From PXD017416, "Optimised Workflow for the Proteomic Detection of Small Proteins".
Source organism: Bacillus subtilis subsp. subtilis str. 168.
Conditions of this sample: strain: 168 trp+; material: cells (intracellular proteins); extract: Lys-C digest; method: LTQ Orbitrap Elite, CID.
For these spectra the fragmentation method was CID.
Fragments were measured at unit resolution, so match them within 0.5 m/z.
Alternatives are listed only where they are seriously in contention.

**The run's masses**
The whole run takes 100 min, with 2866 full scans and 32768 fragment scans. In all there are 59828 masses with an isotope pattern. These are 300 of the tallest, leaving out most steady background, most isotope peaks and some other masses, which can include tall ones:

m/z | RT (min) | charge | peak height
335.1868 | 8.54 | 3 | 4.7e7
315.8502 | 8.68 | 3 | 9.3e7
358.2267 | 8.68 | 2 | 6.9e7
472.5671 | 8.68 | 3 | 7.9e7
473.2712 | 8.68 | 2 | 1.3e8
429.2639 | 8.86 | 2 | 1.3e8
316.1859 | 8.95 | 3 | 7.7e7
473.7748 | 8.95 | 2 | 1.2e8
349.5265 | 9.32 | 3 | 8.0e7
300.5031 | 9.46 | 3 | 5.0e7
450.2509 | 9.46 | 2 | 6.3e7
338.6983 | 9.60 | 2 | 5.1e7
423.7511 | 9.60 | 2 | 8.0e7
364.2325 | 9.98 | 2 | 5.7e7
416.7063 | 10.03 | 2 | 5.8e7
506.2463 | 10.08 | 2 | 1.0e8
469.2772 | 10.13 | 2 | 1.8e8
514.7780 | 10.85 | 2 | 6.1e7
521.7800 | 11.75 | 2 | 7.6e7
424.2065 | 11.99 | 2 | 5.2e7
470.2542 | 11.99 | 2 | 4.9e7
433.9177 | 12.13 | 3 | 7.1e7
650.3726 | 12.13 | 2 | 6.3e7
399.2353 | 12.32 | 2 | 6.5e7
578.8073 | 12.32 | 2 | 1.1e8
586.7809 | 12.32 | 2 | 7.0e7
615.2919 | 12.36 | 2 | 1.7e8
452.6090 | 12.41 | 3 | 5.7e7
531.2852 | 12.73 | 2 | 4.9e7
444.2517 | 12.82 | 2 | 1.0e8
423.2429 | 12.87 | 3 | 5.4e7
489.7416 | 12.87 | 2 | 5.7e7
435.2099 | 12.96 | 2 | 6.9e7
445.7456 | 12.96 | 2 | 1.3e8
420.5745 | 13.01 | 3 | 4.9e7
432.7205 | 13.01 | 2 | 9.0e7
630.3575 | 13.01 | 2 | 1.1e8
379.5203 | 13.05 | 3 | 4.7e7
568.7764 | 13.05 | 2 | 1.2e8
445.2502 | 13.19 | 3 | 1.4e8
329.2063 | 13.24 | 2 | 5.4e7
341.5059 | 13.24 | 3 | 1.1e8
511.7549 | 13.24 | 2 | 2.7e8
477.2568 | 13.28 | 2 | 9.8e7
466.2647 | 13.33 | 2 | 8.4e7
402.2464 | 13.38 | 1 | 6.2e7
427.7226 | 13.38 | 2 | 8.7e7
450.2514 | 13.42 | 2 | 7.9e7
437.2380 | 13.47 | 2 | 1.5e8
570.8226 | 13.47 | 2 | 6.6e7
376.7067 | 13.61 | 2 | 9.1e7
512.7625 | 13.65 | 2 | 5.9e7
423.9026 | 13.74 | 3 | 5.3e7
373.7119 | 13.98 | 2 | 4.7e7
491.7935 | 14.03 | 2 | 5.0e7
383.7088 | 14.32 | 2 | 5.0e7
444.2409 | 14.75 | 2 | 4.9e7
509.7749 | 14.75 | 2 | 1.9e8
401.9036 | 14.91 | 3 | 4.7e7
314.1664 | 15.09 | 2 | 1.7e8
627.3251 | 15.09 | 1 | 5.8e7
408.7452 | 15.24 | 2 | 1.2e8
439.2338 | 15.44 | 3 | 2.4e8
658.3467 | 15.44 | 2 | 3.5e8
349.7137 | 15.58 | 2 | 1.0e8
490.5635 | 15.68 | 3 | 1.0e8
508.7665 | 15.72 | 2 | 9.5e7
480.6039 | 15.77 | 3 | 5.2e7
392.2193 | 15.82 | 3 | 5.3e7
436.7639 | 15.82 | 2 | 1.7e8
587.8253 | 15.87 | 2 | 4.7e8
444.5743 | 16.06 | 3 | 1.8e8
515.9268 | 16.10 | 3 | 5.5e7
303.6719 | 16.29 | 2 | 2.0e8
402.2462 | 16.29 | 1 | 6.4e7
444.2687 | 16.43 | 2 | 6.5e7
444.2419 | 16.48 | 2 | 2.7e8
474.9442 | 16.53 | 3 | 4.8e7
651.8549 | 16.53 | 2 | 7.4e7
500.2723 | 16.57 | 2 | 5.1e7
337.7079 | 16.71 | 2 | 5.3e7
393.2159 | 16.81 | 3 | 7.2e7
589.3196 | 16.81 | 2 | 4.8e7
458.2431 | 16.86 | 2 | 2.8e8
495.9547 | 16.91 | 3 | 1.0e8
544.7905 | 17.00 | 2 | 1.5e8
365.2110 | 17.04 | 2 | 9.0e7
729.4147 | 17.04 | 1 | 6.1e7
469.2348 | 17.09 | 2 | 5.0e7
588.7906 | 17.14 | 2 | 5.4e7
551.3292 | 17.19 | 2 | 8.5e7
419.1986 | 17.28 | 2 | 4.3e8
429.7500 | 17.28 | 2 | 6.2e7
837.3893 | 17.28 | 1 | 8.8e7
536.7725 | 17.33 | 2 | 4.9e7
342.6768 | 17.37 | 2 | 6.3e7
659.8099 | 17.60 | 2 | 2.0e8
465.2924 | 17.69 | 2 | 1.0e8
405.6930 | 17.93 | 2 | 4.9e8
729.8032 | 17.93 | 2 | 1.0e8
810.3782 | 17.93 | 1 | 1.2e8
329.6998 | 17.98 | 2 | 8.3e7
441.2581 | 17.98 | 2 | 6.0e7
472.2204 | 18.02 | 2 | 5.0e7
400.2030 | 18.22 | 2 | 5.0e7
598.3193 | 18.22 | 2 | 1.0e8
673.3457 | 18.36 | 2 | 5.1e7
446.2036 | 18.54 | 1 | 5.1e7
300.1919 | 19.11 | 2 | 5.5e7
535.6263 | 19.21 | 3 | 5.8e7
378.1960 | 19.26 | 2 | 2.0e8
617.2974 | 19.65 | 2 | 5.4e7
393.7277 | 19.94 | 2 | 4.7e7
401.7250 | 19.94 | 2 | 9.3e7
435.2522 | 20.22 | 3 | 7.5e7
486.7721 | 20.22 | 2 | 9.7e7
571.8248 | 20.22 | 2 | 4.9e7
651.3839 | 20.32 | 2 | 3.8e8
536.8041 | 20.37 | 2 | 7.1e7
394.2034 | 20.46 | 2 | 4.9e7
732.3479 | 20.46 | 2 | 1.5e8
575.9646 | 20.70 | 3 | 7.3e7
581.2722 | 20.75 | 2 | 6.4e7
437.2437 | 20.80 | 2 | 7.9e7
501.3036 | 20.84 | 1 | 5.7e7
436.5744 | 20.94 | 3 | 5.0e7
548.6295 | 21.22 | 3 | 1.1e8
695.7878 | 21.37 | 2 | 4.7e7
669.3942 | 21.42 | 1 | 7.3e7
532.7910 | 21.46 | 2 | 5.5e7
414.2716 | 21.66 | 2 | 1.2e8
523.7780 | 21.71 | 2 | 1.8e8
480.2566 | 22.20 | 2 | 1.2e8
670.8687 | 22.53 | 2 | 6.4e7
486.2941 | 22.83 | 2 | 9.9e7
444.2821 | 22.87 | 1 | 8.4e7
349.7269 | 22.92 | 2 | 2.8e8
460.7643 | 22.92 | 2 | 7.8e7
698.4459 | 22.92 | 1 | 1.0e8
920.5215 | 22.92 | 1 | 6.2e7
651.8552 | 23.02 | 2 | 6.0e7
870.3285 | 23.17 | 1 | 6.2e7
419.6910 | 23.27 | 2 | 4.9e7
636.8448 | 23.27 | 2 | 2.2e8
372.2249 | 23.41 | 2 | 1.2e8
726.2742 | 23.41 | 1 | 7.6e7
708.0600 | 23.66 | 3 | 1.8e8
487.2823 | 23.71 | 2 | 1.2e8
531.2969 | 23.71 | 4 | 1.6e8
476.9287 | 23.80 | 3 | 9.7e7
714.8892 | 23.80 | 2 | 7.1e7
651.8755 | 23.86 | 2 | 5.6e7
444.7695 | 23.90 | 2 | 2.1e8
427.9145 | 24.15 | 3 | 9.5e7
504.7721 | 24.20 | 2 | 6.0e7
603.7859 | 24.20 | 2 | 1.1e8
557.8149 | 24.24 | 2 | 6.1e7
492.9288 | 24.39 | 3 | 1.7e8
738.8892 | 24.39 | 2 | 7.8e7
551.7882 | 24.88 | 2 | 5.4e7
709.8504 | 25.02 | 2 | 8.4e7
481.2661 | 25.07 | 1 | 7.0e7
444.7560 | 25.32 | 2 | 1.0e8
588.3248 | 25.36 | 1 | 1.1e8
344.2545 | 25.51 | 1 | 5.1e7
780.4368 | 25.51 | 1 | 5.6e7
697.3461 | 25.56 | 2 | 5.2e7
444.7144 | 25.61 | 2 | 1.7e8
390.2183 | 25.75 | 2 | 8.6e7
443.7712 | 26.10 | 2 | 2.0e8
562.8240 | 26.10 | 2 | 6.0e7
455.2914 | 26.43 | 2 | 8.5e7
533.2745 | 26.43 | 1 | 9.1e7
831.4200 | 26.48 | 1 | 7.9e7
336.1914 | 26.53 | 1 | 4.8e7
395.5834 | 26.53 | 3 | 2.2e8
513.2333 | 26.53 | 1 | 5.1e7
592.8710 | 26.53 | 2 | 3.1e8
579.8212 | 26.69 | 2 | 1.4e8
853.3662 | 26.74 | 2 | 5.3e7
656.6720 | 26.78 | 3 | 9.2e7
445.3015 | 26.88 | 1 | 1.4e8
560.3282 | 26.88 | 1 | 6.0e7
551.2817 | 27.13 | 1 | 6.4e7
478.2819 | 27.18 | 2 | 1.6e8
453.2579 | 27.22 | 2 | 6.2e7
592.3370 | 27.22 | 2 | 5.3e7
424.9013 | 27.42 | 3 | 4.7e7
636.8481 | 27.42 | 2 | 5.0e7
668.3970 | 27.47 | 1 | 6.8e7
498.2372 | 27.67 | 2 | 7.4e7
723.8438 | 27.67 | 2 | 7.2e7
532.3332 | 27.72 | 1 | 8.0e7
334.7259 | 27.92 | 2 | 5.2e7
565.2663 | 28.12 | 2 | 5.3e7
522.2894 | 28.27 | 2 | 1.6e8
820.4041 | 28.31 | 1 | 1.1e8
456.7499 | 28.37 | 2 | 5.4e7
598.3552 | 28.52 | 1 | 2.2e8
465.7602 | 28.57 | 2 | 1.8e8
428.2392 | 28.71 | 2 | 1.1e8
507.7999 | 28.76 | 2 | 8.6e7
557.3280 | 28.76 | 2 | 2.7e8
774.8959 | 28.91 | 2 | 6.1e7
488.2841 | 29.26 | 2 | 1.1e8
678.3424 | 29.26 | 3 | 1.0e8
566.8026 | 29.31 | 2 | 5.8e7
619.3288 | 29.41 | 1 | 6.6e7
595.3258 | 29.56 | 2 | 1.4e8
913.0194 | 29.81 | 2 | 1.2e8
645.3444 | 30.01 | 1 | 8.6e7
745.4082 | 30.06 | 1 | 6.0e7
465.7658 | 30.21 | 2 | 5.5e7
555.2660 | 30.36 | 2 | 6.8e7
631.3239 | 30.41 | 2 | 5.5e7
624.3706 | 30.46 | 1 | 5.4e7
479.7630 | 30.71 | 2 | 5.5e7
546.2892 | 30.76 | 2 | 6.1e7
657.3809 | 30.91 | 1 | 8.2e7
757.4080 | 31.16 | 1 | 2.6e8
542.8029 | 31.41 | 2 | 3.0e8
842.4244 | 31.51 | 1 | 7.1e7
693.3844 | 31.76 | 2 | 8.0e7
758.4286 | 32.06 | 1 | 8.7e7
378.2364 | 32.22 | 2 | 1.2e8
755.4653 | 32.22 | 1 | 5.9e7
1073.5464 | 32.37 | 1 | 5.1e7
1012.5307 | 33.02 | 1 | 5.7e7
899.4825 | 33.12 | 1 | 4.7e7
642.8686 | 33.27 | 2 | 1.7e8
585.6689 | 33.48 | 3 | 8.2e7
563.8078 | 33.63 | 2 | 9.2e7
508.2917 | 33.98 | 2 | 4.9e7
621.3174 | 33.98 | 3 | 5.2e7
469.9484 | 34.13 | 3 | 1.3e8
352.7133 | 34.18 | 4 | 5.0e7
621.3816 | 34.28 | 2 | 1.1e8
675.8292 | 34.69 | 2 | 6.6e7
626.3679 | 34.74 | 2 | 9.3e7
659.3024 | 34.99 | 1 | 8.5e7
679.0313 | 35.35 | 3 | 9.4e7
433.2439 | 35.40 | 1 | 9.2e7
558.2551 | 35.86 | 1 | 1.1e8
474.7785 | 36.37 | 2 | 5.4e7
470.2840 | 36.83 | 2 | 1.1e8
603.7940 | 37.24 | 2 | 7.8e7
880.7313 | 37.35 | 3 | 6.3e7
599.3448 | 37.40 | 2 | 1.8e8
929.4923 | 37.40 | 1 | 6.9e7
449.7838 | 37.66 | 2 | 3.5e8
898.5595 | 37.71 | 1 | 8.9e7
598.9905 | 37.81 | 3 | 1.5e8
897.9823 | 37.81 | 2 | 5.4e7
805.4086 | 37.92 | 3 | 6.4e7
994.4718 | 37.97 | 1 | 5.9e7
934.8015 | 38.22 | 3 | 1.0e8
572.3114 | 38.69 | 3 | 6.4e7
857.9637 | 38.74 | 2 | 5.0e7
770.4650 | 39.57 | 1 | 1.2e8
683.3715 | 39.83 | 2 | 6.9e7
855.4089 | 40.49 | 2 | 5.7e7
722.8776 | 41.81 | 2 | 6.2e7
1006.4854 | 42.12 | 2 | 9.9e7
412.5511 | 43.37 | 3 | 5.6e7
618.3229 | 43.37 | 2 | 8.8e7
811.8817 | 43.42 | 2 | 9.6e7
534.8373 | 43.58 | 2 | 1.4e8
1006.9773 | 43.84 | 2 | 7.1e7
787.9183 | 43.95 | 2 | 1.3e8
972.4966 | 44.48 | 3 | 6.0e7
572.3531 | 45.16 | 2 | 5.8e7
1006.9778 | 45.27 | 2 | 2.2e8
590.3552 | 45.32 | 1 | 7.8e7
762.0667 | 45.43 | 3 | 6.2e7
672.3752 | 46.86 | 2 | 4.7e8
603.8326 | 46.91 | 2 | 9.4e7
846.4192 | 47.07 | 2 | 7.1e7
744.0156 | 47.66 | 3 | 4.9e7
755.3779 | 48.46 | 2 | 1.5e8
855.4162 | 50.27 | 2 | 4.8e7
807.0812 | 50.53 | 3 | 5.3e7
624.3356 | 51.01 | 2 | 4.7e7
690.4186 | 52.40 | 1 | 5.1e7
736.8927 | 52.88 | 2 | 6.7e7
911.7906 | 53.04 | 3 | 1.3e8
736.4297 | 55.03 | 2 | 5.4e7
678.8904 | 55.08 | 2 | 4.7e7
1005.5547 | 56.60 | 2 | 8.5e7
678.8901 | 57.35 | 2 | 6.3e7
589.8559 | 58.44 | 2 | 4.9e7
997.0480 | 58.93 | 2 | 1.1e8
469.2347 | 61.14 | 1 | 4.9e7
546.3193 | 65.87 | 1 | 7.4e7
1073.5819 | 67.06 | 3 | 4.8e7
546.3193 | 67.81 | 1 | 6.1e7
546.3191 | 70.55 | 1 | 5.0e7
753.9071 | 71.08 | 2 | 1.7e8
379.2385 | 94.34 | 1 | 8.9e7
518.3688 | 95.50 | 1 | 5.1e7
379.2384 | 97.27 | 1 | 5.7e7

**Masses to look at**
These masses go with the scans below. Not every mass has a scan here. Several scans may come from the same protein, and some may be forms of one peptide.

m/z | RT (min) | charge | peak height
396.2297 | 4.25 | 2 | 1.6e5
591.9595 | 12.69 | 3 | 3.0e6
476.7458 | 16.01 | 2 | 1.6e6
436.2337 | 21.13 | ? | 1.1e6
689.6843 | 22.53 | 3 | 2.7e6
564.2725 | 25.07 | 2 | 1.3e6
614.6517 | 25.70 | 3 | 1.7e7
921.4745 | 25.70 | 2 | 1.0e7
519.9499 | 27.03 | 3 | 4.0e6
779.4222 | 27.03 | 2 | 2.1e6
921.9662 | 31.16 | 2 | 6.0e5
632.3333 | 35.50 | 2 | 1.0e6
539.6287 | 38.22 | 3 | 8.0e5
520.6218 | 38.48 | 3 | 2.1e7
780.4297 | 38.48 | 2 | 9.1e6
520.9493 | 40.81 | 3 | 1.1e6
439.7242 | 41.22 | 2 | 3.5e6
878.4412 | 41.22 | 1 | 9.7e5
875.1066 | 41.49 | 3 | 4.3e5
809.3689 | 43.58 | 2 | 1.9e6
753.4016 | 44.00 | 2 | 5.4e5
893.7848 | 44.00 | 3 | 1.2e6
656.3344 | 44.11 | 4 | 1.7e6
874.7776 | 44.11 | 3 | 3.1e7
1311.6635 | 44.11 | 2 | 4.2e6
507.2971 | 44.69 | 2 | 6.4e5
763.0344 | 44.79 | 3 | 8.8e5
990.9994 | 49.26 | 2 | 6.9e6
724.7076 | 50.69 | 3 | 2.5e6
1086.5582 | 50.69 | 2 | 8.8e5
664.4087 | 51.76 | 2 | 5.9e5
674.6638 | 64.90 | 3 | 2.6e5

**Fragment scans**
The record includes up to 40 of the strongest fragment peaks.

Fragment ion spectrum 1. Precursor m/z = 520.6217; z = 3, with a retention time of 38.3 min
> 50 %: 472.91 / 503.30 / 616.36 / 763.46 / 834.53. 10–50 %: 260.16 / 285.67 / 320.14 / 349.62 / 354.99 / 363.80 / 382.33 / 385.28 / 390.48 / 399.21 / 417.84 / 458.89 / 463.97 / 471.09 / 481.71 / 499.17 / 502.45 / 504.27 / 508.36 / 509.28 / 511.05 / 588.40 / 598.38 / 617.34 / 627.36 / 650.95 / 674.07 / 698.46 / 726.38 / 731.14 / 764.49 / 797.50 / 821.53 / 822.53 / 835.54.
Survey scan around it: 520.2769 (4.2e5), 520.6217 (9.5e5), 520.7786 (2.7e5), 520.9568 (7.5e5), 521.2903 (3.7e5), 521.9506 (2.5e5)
Ion assignments:
y(2) 260.16
b(6)^2 363.80
y(6)^2 382.33
b(7)^2 399.21
y(7)^2 417.84
b(8)-H2O^2 463.97
b(8)^2 472.91
y(4) 503.30
y(4)+i 504.27
b(5) 598.38
y(5) 616.36
y(5)+i 617.34
b(11)^2 650.95
y(11)^2 674.07
b(6) 726.38
y(12)^2 731.14
y(6) 763.46
y(6)+i 764.49
b(7) 797.50
y(7) 834.53
y(7)+i 835.54
Best hit: VNREVQAFLQDLK
Posterior probability: 0.99

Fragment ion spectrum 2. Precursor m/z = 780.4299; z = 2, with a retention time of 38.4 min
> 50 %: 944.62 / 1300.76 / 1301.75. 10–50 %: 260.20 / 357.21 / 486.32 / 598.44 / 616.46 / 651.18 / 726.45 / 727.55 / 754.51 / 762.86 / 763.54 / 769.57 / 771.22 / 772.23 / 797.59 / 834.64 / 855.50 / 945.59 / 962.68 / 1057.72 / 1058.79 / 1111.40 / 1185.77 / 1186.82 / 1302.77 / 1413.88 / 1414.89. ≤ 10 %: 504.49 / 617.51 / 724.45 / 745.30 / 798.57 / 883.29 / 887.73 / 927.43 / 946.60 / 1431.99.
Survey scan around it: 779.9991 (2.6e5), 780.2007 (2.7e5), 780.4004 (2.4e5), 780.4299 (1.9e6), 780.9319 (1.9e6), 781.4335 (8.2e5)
Same neutral mass as scan 1, in a different charge state and at about the same time. Shared peaks include scan 1's b(5), b(6), b(7), b(11)^2, y(2), y(5), y(6) and y(7).
Ion assignments:
y(2) 260.20
y(4)-NH3 486.32
b(5) 598.44
y(5) 616.46
y(5)+i 617.51
b(11)^2 651.18
b(6) 726.45
b(6)+i 727.55
y(6) 763.54
a(7) 769.57
b(7) 797.59
b(7)+i 798.57
y(7) 834.64
b(8) 944.62
b(8)+i 945.59
y(8) 962.68
b(9) 1057.72
b(9)+i 1058.79
b(10) 1185.77
b(10)+i 1186.82
b(11) 1300.76
b(11)+i 1301.75
b(12) 1413.88
b(12)+i 1414.89
Best hit: VNREVQAFLQDLK
Posterior probability: 0.99

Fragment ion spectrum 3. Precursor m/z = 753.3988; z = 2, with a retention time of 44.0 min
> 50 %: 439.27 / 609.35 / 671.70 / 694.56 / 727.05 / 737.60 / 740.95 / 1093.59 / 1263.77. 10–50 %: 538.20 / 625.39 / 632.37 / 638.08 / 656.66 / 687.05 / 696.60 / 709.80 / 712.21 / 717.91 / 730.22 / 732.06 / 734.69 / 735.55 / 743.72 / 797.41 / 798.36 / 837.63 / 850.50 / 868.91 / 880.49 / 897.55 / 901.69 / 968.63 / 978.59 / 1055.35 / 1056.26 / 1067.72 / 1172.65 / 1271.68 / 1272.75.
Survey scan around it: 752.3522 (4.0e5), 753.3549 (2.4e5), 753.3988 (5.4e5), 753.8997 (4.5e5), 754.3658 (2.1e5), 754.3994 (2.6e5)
Ion assignments:
y(3) 439.27
y(4) 538.20
y(5) 609.35
y(11)^2 632.37
y(6) 737.60
y(7) 850.50
b(8)-NH3 880.49
b(8) 897.55
b(9) 968.63
y(8) 978.59
b(10) 1067.72
y(9) 1093.59
y(11) 1263.77
Best hit: IEGLDQLQAVYEK
Posterior probability: 0.99

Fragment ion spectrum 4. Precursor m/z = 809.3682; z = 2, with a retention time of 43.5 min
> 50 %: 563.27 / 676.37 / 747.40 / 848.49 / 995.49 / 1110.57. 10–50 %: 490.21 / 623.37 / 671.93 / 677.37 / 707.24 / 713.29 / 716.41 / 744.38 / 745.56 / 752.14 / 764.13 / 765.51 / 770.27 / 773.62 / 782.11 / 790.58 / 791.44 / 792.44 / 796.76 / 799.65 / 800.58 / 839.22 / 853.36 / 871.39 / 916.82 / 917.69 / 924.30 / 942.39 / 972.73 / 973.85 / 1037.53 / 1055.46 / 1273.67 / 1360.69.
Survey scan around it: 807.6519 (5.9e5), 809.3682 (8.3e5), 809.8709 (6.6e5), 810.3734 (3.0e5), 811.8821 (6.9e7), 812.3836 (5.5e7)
Ion assignments:
b(5)-H2O 490.21
y(5) 563.27
b(6) 623.37
y(12)-H2O^2 671.93
y(6) 676.37
y(6)+i 677.37
y(13)^2 716.41
y(7) 747.40
y(14)^2 752.14
b(7) 770.27
y(8) 848.49
b(8)-H2O 853.36
b(8) 871.39
b(9) 942.39
y(9) 995.49
b(10)-H2O 1037.53
b(10) 1055.46
y(10) 1110.57
y(11) 1273.67
y(12) 1360.69
Best hit: DAASYDFTAIDDSVK
Posterior probability: 0.99

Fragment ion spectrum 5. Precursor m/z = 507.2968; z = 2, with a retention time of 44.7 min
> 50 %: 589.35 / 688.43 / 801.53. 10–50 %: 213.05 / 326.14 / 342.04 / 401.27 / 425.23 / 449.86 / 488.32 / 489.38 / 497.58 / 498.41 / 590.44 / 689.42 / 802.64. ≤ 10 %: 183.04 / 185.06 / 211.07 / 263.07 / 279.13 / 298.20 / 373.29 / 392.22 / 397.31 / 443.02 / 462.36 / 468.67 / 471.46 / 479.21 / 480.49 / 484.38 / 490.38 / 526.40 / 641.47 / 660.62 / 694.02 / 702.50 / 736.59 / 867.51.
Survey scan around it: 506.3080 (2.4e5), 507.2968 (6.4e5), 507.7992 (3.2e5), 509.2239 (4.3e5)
Ion assignments:
a(2) 185.06
b(2) 213.05
a(3) 298.20
b(3) 326.14
y(3) 373.29
y(7)-H2O^2 392.22
a(4) 397.31
y(7)^2 401.27
b(4) 425.23
y(8)^2 449.86
y(4) 488.32
prec-H2O^2 498.41
b(5) 526.40
y(5) 589.35
y(5)+i 590.44
y(6) 688.43
y(6)+i 689.42
y(7) 801.53
y(7)+i 802.64
b(8) 867.51
Best hit: DPIVTDILK
Posterior probability: 0.99

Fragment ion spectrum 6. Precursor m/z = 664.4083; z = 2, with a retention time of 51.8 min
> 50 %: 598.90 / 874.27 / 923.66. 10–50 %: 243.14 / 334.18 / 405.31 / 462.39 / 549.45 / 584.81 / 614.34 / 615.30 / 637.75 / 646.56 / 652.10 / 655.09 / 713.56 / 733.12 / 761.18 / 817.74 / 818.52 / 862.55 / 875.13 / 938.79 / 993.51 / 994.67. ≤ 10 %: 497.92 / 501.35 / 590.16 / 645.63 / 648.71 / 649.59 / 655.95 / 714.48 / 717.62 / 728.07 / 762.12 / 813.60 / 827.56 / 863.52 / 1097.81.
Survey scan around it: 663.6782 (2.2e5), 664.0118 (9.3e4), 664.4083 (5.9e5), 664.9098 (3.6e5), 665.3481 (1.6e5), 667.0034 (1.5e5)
Ion assignments:
b(3) 334.18
b(4) 405.31
y(8)^2 462.39
y(9)^2 497.92
y(4) 501.35
b(10)^2 549.45
b(11)^2 598.90
y(5) 614.34
y(6) 713.56
b(8) 827.56
y(8) 923.66
y(9) 994.67
b(10) 1097.81
Best hit: GYLAPLVLNRVL
Posterior probability: 0.99

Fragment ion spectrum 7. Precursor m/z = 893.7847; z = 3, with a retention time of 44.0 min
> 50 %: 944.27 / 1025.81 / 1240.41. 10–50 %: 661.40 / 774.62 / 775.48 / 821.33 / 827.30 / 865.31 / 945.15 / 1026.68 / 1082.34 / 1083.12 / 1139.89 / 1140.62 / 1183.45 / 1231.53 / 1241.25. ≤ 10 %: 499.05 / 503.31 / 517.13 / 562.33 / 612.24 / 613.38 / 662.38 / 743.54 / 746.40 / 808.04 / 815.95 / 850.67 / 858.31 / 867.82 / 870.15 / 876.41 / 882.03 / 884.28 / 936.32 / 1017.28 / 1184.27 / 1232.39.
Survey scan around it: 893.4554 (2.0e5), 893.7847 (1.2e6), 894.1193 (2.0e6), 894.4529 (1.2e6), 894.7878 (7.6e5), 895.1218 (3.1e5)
Ion assignments:
y(4) 503.31
b(5) 517.13
b(6)-H2O 612.24
y(12)^2 743.54
y(13)^2 808.04
y(7) or y(21)^3 827.30
y(14)^2 865.31
b(15)^2 870.15
y(16)^2 944.27
y(17)^2 1025.81
y(18)^2 1082.34
y(19)^2 1139.89
y(20)^2 1183.45
y(21)^2 1240.41
Best hit: SINSDLYSANEFIQRNPVQLGE(+57.02)K
Posterior probability: 0.65

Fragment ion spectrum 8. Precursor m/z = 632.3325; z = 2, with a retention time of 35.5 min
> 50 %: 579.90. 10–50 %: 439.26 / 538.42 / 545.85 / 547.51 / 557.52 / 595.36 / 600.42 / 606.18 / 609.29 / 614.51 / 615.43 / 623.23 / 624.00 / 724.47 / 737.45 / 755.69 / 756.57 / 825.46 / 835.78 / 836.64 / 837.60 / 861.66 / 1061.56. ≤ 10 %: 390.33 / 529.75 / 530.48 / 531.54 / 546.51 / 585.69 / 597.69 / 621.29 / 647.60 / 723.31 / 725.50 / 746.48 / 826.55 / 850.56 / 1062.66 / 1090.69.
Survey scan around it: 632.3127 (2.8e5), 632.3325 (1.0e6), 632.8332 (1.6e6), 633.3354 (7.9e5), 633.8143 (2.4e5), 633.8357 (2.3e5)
Compared with scan 3, the neutral mass is about 242.13 Da lighter. Recurring here: that scan's y(3), y(5), y(6) and y(7). Shifted by that mass: scan 3's b(10) to 825.46 (b(8) here).
Ion assignments:
y(3) 439.26
y(4) or y(9)-H2O^2 538.42
y(9)^2 547.51
y(5) 609.29
prec-H2O^2 623.23
y(6) 737.45
b(8) 825.46
b(8)+i 826.55
y(7) 850.56
Best hit: GLDQLQAVYEK
Posterior probability: 0.99

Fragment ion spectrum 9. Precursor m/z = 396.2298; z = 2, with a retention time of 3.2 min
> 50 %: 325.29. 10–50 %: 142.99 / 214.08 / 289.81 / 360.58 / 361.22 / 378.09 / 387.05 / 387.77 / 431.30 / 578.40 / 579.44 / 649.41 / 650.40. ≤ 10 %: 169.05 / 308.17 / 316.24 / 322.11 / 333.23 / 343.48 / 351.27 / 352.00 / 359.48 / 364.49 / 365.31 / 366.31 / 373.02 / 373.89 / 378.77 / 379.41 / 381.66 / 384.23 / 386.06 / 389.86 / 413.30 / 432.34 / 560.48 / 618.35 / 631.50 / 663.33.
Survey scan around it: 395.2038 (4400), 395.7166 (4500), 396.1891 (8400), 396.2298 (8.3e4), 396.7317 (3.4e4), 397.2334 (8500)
Ion assignments:
b(2) 142.99
b(3) 214.08
y(5)^2 289.81
y(6)^2 325.29
a(4) 333.23
y(7)^2 360.58
b(4) 361.22
prec-H2O^2 387.05
y(4)-H2O 413.30
y(4) 431.30
y(5) 578.40
y(5)+i 579.44
y(6) 649.41
y(6)+i 650.40
Best hit: AAAFARGK
Posterior probability: 0.98

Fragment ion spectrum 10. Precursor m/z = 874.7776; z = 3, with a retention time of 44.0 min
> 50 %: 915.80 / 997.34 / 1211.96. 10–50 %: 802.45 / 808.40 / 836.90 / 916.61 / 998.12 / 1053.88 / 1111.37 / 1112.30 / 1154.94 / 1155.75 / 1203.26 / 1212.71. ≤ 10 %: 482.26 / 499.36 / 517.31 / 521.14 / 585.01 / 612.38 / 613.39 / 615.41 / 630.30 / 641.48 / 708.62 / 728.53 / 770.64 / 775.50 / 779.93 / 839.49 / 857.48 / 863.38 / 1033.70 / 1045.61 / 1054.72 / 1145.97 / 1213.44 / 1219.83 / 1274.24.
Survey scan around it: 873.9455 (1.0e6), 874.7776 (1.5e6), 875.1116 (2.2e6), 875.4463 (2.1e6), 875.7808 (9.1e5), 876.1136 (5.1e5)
Ion assignments:
b(5)-H2O 499.36
b(5) 517.31
y(10)^2 585.01
b(6)-H2O 612.38
b(6) 630.30
y(11)^2 641.48
b(7)-H2O 775.50
y(21)-H2O^3 or y(21)-NH3^3 802.45
y(21)^3 808.40
y(14)^2 836.90
y(16)^2 915.80
y(17)^2 997.34
y(18)^2 1053.88
y(19)^2 1111.37
y(20)^2 1154.94
y(21)^2 1211.96
Best hit: SINSDLYSANEFIQRNPVQLGEK
Posterior probability: 0.99

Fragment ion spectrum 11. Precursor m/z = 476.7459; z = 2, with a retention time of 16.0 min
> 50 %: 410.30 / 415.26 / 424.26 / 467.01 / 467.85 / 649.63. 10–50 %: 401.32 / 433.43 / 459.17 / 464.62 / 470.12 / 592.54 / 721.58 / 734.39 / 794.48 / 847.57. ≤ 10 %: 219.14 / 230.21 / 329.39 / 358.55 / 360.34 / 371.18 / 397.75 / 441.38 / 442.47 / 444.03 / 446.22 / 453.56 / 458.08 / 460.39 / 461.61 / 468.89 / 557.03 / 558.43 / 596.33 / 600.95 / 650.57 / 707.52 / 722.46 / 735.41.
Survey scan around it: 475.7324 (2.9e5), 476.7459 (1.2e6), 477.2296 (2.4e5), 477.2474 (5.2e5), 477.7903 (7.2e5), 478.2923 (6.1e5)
Ion assignments:
y(2) 219.14
y(8)^2 397.75
b(9)^2 424.26
b(5)-H2O 441.38
b(5) 459.17
prec-H2O^2 467.85
y(7) 707.52
b(8) 734.39
b(8)+i 735.41
y(8) 794.48
b(9) 847.57
Best hit: TGSGRAGFIS
Posterior probability: 0.99

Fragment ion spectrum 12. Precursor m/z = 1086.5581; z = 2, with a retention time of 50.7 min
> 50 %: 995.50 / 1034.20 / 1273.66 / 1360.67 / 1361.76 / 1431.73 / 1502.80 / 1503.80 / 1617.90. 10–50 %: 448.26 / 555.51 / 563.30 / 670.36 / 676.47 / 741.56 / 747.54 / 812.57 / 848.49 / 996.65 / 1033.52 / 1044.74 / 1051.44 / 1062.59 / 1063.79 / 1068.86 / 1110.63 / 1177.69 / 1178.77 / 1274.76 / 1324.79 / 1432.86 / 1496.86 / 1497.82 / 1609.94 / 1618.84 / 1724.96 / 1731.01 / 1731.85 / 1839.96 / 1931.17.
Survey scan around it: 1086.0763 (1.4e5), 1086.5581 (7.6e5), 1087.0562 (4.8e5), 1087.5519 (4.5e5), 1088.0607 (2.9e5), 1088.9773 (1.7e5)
Against scan 4, this peptide measures about 554.38 Da heavier. Recurring here: that scan's y(5), y(6), y(7), y(8), y(9), y(10), y(11) and y(12). Shifted by that mass: scan 4's b(6) to 1177.69 (b(11) here), b(7) to 1324.79 (b(12) here), b(9) to 1496.86 (b(14) here), b(10) to 1609.94 (b(15) here).
Ion assignments:
y(4) 448.26
b(5) 555.51
y(5) 563.30
b(6) 670.36
y(6) 676.47
b(7) 741.56
y(7) 747.54
b(8) 812.57
y(8) 848.49
y(9) 995.50
y(9)+i 996.65
b(10)-H2O 1044.74
b(10) 1062.59
b(10)+i 1063.79
y(10) 1110.63
b(11) 1177.69
y(11) 1273.66
y(11)+i 1274.76
b(12) 1324.79
y(12) 1360.67
y(12)+i 1361.76
y(13) 1431.73
y(13)+i 1432.86
b(14) 1496.86
b(14)+i 1497.82
y(14) 1502.80
y(14)+i 1503.80
b(15) 1609.94
y(15) 1617.90
y(15)+i 1618.84
b(16) 1724.96
y(16) 1731.01
y(16)+i 1731.85
b(17) 1839.96
y(18) 1931.17
Best hit: KLTVLDAASYDFTAIDDSVK
Posterior probability: 0.99

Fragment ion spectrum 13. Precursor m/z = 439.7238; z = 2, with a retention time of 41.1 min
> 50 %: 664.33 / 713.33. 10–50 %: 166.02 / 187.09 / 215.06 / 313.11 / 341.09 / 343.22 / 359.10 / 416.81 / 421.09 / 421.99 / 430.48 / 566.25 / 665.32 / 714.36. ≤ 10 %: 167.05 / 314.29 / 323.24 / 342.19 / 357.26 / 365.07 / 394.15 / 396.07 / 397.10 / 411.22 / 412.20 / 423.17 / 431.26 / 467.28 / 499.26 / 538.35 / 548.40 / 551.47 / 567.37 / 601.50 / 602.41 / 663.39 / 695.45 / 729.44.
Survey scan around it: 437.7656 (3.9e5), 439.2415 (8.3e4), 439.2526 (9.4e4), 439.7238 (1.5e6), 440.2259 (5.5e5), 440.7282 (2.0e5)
Ion assignments:
y(1) 166.02
a(2) 187.09
b(2) 215.06
y(2) 313.11
b(6)^2 357.26
y(3) 412.20
prec-H2O^2 430.48
a(5) 538.35
b(5) 566.25
b(5)+i 567.37
y(5) 664.33
y(5)+i 665.32
b(6)-H2O 695.45
b(6) 713.33
b(6)+i 714.36
Best hit: TIDHVFF
Posterior probability: 0.95

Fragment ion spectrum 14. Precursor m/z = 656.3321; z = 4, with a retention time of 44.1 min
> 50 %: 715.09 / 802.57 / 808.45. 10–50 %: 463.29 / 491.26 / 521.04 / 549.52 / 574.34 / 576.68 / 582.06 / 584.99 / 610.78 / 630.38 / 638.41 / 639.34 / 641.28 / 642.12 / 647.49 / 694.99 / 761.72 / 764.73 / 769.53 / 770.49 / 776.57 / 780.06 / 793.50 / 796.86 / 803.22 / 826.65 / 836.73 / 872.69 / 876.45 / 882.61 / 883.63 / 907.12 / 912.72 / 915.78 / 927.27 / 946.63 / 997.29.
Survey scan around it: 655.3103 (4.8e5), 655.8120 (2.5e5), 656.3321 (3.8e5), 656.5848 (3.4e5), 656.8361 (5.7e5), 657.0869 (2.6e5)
The same neutral mass as scan 10, in a different charge state and at about the same time. The peaks in common include that scan's b(6), y(10)^2, y(11)^2, y(14)^2, y(16)^2, y(17)^2 and y(21)^3.
Ion assignments:
y(9)^2 521.04
y(5) 574.34
y(10)^2 584.99
b(6) 630.38
y(11)^2 641.28
y(12)^2 715.09
y(7) 770.49
b(7) 793.50
y(21)^3 808.45
y(14)^2 836.73
y(16)^2 915.78
b(16)^2 927.27
y(17)^2 997.29
Best hit: SINSDLYSANEFIQRNPVQLGEK
Posterior probability: 0.99

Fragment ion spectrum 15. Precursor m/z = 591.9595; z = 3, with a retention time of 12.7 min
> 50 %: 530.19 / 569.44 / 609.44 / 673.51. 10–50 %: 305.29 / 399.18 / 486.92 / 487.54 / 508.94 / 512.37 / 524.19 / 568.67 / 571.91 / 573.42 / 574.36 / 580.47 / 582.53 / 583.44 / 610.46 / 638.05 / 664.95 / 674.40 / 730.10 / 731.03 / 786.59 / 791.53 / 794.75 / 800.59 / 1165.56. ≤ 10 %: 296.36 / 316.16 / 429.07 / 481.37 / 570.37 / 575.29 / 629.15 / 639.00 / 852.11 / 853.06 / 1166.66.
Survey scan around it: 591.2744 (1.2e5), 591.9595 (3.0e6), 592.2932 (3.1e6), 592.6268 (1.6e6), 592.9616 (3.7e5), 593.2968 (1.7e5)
Ion assignments:
y(5)-H2O^2 296.36
y(5)^2 305.29
b(3) 316.16
y(3) 399.18
b(4) 429.07
y(8)^2 508.94
y(4) 512.37
y(13)^3 530.19
y(14)^3 568.67
y(9)^2 573.42
b(10)^2 583.44
y(5) 609.44
y(5)+i 610.46
b(6) or y(10)-H2O^2 629.15
y(10)^2 638.05
y(11)^2 673.51
y(12)^2 730.10
b(14)-H2O^2 791.53
y(13)^2 794.75
b(14)^2 800.59
y(14)^2 852.11
b(10) 1165.56
b(10)+i 1166.66
Best hit: ADELAEERNHPLSHR
Posterior probability: 0.99

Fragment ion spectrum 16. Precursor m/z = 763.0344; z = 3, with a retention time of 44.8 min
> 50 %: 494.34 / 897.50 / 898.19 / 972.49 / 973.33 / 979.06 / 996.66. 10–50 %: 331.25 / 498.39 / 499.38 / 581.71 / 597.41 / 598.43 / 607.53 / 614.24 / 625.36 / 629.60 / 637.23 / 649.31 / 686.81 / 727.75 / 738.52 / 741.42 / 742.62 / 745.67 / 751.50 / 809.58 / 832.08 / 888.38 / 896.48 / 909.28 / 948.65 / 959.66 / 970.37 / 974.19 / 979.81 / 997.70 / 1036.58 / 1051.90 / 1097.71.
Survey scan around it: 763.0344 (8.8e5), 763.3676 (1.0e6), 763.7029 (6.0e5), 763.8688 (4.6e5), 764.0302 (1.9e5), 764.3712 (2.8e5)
Ion assignments:
y(3) 331.25
y(4) 494.34
y(5) 625.36
y(12)^2 629.60
y(6) 738.52
y(7) 809.58
b(16)^2 832.08
b(17)-H2O^2 888.38
y(8) 896.48
b(17)^2 897.50
b(8) 959.66
b(18)^2 979.06
y(11) 1097.71
Best hit: TIDHVFFVAC(+57.02)GGSSAIMYPSK
Posterior probability: 0.99

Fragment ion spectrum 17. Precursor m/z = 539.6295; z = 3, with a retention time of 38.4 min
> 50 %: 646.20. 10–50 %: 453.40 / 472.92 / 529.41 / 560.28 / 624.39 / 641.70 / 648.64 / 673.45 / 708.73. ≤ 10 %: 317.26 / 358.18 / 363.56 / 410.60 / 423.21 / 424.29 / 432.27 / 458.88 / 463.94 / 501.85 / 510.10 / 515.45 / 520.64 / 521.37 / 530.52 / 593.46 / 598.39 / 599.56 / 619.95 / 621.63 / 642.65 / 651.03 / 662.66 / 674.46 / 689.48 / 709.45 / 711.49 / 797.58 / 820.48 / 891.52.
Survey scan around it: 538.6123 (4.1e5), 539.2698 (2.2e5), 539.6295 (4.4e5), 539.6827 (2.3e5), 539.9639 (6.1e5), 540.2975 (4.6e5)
Ion assignments: -
Best hit: none found

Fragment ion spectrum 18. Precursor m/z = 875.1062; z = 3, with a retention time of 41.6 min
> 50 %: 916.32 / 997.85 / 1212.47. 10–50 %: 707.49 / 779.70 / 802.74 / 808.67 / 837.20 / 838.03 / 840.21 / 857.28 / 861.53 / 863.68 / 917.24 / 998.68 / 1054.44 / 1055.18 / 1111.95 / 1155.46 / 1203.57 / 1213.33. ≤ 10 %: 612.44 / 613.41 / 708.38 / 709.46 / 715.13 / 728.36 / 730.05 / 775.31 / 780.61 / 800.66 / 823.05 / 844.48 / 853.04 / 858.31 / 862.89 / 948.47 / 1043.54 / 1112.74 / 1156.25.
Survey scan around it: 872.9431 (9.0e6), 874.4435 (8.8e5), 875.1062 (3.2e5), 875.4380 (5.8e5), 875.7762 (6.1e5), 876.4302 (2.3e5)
Ion assignments:
b(6)-H2O 612.44
y(12)^2 715.13
b(13)^2 728.36
b(7)-H2O 775.31
y(13)^2 779.70
y(21)^3 808.67
y(14)^2 837.20
b(15)-H2O^2 861.53
y(16)^2 916.32
y(17)^2 997.85
y(18)^2 1054.44
y(19)^2 1111.95
y(20)^2 1155.46
y(21)^2 1212.47
Best hit: SINSDLYSAN(+0.98)EFIQRNPVQLGEK
Posterior probability: 0.35
Competing matches: SINSDLYSANEFIQRNPVQ(+0.98)LGEK 0.15; SINSDLYSANEFIQ(+0.98)RNPVQLGEK 0.15; SINSDLYSANEFIQRN(+0.98)PVQLGEK 0.15
The doubt is over which residue is modified.

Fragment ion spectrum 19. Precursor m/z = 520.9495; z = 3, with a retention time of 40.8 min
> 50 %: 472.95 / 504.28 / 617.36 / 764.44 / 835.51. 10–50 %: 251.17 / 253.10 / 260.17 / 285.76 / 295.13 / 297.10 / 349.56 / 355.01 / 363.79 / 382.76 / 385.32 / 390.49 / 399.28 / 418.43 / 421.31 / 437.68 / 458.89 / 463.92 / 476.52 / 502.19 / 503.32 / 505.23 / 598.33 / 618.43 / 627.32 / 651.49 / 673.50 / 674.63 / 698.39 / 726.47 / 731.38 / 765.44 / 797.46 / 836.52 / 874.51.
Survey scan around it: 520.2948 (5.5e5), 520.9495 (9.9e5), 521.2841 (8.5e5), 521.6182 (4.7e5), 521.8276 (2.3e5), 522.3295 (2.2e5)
Against scan 2, this peptide measures about 0.98 Da heavier. The peaks in common include that scan's b(5), b(6), b(7), b(11)^2 and y(2).
Ion assignments:
y(2) 260.17
b(6)^2 363.79
y(6)^2 382.76
b(7)^2 399.28
y(7)^2 418.43
b(8)-H2O^2 463.92
b(8)^2 472.95
y(4) 504.28
y(4)+i 505.23
b(5) 598.33
y(5) 617.36
y(5)+i 618.43
b(11)^2 651.49
y(11)^2 674.63
b(6) 726.47
y(12)^2 731.38
y(6) 764.44
y(6)+i 765.44
b(7) 797.46
y(7) 835.51
y(7)+i 836.52
Best hit: VNREVQAFLQ(+0.98)DLK
Posterior probability: 0.95

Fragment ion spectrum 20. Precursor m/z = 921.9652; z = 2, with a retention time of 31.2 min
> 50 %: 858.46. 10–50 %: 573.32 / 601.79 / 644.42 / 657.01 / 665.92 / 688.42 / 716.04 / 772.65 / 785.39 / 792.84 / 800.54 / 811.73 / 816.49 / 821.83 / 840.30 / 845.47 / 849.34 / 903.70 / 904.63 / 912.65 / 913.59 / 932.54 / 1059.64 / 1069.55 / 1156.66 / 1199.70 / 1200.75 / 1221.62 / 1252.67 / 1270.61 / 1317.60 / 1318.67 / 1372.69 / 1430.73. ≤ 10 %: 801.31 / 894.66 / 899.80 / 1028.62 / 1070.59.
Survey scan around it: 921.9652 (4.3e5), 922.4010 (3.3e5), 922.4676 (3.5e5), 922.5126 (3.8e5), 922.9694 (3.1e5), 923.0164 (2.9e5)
Ion assignments: -
Best hit: no reliable match

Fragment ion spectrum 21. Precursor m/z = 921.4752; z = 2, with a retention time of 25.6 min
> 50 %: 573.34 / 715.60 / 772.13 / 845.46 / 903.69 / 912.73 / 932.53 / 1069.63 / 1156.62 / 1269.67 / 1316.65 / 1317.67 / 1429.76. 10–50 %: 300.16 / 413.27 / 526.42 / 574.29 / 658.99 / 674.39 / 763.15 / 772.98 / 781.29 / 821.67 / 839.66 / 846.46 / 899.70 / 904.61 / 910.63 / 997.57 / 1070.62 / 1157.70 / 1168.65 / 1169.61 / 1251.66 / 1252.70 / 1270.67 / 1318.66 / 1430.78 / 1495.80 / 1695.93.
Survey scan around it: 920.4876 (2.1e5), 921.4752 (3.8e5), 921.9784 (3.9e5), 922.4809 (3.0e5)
Ion assignments:
b(3) 300.16
b(4) 413.27
b(5) 526.42
y(5) 573.34
y(5)+i 574.29
y(12)^2 658.99
y(6) 674.39
y(13)^2 715.60
y(14)-H2O^2 763.15
y(14)^2 772.13
y(15)^2 821.67
b(16)-H2O^2 839.66
y(8) 845.46
y(8)+i 846.46
b(8) 910.63
prec-H2O^2 912.73
y(9) 932.53
b(9) 997.57
y(10) 1069.63
y(10)+i 1070.62
y(11) 1156.62
y(11)+i 1157.70
b(11) 1168.65
b(11)+i 1169.61
b(12)-H2O 1251.66
b(12) 1269.67
b(12)+i 1270.67
y(12) 1316.65
y(12)+i 1317.67
y(13) 1429.76
y(13)+i 1430.78
b(14) 1495.80
b(16) 1695.93
Best hit: SLVILC(+57.02)SHSGNTPETVK
Posterior probability: 0.99

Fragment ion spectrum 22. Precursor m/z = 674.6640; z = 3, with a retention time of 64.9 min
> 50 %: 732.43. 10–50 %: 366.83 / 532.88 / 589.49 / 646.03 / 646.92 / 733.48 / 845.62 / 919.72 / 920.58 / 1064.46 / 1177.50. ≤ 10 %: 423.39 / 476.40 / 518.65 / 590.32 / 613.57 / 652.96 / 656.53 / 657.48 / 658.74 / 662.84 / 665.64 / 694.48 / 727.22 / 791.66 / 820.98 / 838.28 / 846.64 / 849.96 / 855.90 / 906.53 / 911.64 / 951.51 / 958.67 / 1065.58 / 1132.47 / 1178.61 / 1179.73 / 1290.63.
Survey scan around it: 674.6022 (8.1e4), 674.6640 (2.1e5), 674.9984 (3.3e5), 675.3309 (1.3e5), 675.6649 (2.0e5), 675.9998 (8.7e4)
Ion assignments: -
Best hit: unidentified

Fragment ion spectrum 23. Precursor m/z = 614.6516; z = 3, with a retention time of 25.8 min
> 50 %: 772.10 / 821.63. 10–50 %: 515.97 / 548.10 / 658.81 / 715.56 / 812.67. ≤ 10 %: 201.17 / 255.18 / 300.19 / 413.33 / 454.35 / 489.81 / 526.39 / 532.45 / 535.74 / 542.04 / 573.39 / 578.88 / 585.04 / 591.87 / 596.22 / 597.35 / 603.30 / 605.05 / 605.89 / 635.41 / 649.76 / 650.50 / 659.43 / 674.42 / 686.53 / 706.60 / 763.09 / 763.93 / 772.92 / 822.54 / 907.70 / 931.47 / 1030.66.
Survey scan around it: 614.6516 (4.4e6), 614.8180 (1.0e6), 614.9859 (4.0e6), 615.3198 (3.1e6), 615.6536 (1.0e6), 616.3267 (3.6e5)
Same neutral mass as scan 21, at another charge and at about the same time. The peaks in common include that scan's b(4), b(5), y(5), y(6), y(12)^2, y(13)^2, y(14)^2 and y(15)^2.
Ion assignments:
b(2) 201.17
b(3) 300.19
b(4) 413.33
b(5) 526.39
y(15)^3 548.10
y(5) 573.39
y(11)^2 578.88
b(11)^2 585.04
b(12)^2 635.41
y(12)^2 658.81
y(6) 674.42
y(13)^2 715.56
y(14)-H2O^2 763.09
y(14)^2 772.10
y(15)-H2O^2 812.67
y(15)^2 821.63
Best hit: SLVILC(+57.02)SHSGNTPETVK
Posterior probability: 0.99

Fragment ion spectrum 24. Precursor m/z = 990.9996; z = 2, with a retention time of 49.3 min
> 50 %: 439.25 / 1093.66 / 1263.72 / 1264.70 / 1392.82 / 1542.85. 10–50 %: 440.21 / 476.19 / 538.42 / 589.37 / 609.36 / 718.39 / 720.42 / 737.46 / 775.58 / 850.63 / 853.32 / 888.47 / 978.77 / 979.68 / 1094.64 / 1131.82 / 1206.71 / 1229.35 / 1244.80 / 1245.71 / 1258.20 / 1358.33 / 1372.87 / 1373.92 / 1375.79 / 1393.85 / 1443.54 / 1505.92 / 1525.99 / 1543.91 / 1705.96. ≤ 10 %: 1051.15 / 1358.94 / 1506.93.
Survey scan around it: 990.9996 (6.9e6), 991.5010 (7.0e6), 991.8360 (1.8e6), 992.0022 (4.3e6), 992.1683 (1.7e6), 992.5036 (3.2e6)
Compared with scan 3, this peptide measures about 475.20 Da heavier. Shared peaks include scan 3's y(3), y(4), y(5), y(6), y(7), y(8), y(9) and y(11). Shifted by that mass: scan 3's b(8) to 1372.87 (b(12) here), b(10) to 1542.85 (b(14) here).
Ion assignments:
y(3) 439.25
y(3)+i 440.21
b(4) 476.19
y(4) 538.42
b(5) 589.37
y(5) 609.36
b(6) 718.39
y(6)-NH3 720.42
y(6) 737.46
b(7) 775.58
y(7) 850.63
y(15)^2 853.32
b(8) 888.47
y(8) 978.77
y(8)+i 979.68
y(9) 1093.66
y(9)+i 1094.64
y(10) 1206.71
b(11) 1244.80
y(11) 1263.72
y(11)+i 1264.70
b(12) 1372.87
b(12)+i 1373.92
y(12)-NH3 1375.79
y(12) 1392.82
y(12)+i 1393.85
y(13) 1505.92
y(13)+i 1506.93
b(14) 1542.85
b(14)+i 1543.91
b(15) 1705.96
Best hit: FEQAIEGLDQLQAVYEK
Posterior probability: 0.99

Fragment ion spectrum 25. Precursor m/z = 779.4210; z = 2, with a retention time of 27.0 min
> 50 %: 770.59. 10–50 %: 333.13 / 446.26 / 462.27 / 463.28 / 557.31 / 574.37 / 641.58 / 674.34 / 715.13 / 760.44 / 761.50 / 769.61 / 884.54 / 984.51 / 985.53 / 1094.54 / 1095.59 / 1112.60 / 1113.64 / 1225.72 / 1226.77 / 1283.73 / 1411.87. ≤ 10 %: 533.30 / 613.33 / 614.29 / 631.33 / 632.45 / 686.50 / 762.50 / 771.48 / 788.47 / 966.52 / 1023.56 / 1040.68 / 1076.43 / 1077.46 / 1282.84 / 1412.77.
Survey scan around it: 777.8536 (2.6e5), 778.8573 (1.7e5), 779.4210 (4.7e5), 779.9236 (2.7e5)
Against scan 14, this peptide measures about 1064.47 Da lighter. The peaks in common include that scan's y(5), y(11)^2 and y(12)^2.
Ion assignments:
y(3) 333.13
y(4) 446.26
y(5) 574.37
y(11)-H2O^2 632.45
y(11)^2 641.58
b(5) 674.34
y(12)^2 715.13
a(6) 760.44
b(6) 788.47
y(8) 884.54
b(8)-H2O 966.52
b(8) 984.51
b(8)+i 985.53
y(9)-NH3 1023.56
y(9) 1040.68
b(9)-H2O 1094.54
b(9) 1112.60
b(9)+i 1113.64
b(10) 1225.72
b(10)+i 1226.77
b(11) 1282.84
b(12) 1411.87
b(12)+i 1412.77
Best hit: EFIQRNPVQLGEK
Posterior probability: 0.99

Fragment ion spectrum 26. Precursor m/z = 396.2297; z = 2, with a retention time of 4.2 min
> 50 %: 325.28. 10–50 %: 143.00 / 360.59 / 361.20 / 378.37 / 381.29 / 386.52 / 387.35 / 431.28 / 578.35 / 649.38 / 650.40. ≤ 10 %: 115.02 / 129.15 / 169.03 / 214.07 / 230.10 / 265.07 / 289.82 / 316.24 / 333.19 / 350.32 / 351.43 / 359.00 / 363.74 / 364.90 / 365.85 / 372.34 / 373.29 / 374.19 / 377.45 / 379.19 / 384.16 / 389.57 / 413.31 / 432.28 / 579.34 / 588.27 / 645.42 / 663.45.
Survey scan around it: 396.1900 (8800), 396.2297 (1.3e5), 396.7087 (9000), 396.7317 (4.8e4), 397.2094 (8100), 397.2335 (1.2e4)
Same precursor as scan 9. The peaks in common include scan 9's b(3), b(4), y(4), y(5), y(5)^2, y(6), y(6)^2 and y(7)^2.
Ion assignments:
a(2) 115.02
y(1)-H2O 129.15
b(2) 143.00
b(3) 214.07
y(5)^2 289.82
y(6)^2 325.28
a(4) 333.19
y(7)^2 360.59
b(4) 361.20
prec-H2O^2 387.35
y(4)-H2O 413.31
y(4) 431.28
b(5) 432.28
y(5) 578.35
y(5)+i 579.34
b(6) 588.27
b(7) 645.42
y(6) 649.38
y(6)+i 650.40
Best hit: AAAFARGK
Posterior probability: 0.99

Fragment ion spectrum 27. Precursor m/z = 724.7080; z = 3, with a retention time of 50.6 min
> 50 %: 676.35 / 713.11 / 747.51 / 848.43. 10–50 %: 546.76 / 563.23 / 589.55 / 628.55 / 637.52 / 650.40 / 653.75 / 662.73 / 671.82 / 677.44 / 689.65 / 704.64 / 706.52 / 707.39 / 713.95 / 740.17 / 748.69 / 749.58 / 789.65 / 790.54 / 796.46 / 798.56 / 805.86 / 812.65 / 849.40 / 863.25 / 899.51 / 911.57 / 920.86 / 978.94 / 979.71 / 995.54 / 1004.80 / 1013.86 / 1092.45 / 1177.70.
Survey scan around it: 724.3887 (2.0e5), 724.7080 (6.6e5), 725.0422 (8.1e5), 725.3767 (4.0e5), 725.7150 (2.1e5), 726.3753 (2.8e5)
The same neutral mass as scan 12, at another charge and at about the same time. Recurring here: that scan's b(11), y(5), y(6), y(7), y(8) and y(9).
Ion assignments:
y(5) 563.23
b(11)^2 589.55
y(11)^2 637.52
b(12)^2 662.73
y(6) 676.35
y(6)+i 677.44
b(13)^2 713.11
y(7) 747.51
y(7)+i 748.69
b(15)-H2O^2 796.46
b(15)^2 805.86
y(8) 848.43
y(8)+i 849.40
b(16)^2 863.25
b(9) 899.51
b(17)-H2O^2 911.57
y(9) 995.54
b(11) 1177.70
Best hit: KLTVLDAASYDFTAIDDSVK
Posterior probability: 0.99

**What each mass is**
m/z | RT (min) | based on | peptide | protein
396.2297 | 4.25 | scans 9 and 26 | AAAFARGK | frlB
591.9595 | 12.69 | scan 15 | ADELAEERNHPLSHR | frlB
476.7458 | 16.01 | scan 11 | TGSGRAGFIS | msrA
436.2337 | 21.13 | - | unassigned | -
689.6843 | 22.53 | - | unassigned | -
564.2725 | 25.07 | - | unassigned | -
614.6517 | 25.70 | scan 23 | SLVILC(+57.02)SHSGNTPETVK | frlB
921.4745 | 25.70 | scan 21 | SLVILC(+57.02)SHSGNTPETVK | frlB
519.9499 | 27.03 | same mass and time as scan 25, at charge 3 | EFIQRNPVQLGEK | frlB
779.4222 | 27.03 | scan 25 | EFIQRNPVQLGEK | frlB
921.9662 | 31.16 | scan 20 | unassigned | -
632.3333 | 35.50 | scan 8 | GLDQLQAVYEK | frlB
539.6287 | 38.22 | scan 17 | unassigned | -
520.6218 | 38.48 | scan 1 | VNREVQAFLQDLK | frlB
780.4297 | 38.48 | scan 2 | VNREVQAFLQDLK | frlB
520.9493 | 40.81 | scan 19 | VNREVQAFLQ(+0.98)DLK | frlB
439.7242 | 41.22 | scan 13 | TIDHVFF | frlB
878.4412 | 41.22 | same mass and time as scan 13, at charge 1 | TIDHVFF | frlB
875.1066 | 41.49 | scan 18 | SINSDLYSAN(+0.98)EFIQRNPVQLGEK (site uncertain) | frlB
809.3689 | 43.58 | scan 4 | DAASYDFTAIDDSVK | frlB
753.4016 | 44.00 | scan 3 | IEGLDQLQAVYEK | frlB
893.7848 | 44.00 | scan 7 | SINSDLYSANEFIQRNPVQLGE(+57.02)K (uncertain) | frlB, if the peptide is right
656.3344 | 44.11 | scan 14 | SINSDLYSANEFIQRNPVQLGEK | frlB
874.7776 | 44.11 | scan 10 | SINSDLYSANEFIQRNPVQLGEK | frlB
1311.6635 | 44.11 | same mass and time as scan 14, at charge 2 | SINSDLYSANEFIQRNPVQLGEK | frlB
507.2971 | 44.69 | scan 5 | DPIVTDILK | msrA
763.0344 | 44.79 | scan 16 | TIDHVFFVAC(+57.02)GGSSAIMYPSK | frlB
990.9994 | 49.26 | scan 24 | FEQAIEGLDQLQAVYEK | frlB
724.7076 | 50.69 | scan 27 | KLTVLDAASYDFTAIDDSVK | frlB
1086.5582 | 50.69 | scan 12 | KLTVLDAASYDFTAIDDSVK | frlB
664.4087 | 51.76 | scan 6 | GYLAPLVLNRVL | frlB
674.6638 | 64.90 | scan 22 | unassigned | -

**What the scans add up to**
- Scans 1, 2, 3, 4, 6, 8, 9, 10, 12, 13, 14, 15, 16, 18, 19, 21, 23, 24, 25, 26 and 27: 14 peptides of Fructosamine deglycase FrlB (frlB, O32157). These scans cover residues 8-20, 23-43, 52-99, 157-173, 271-302 and 306-320 of its 328 residues. Scan 7 may belong here too.
- Scans 5 and 11: 2 peptides of Peptide methionine sulfoxide reductase MsrA (msrA, P54154). These scans cover residues 127-135 and 162-171 of its 177 residues.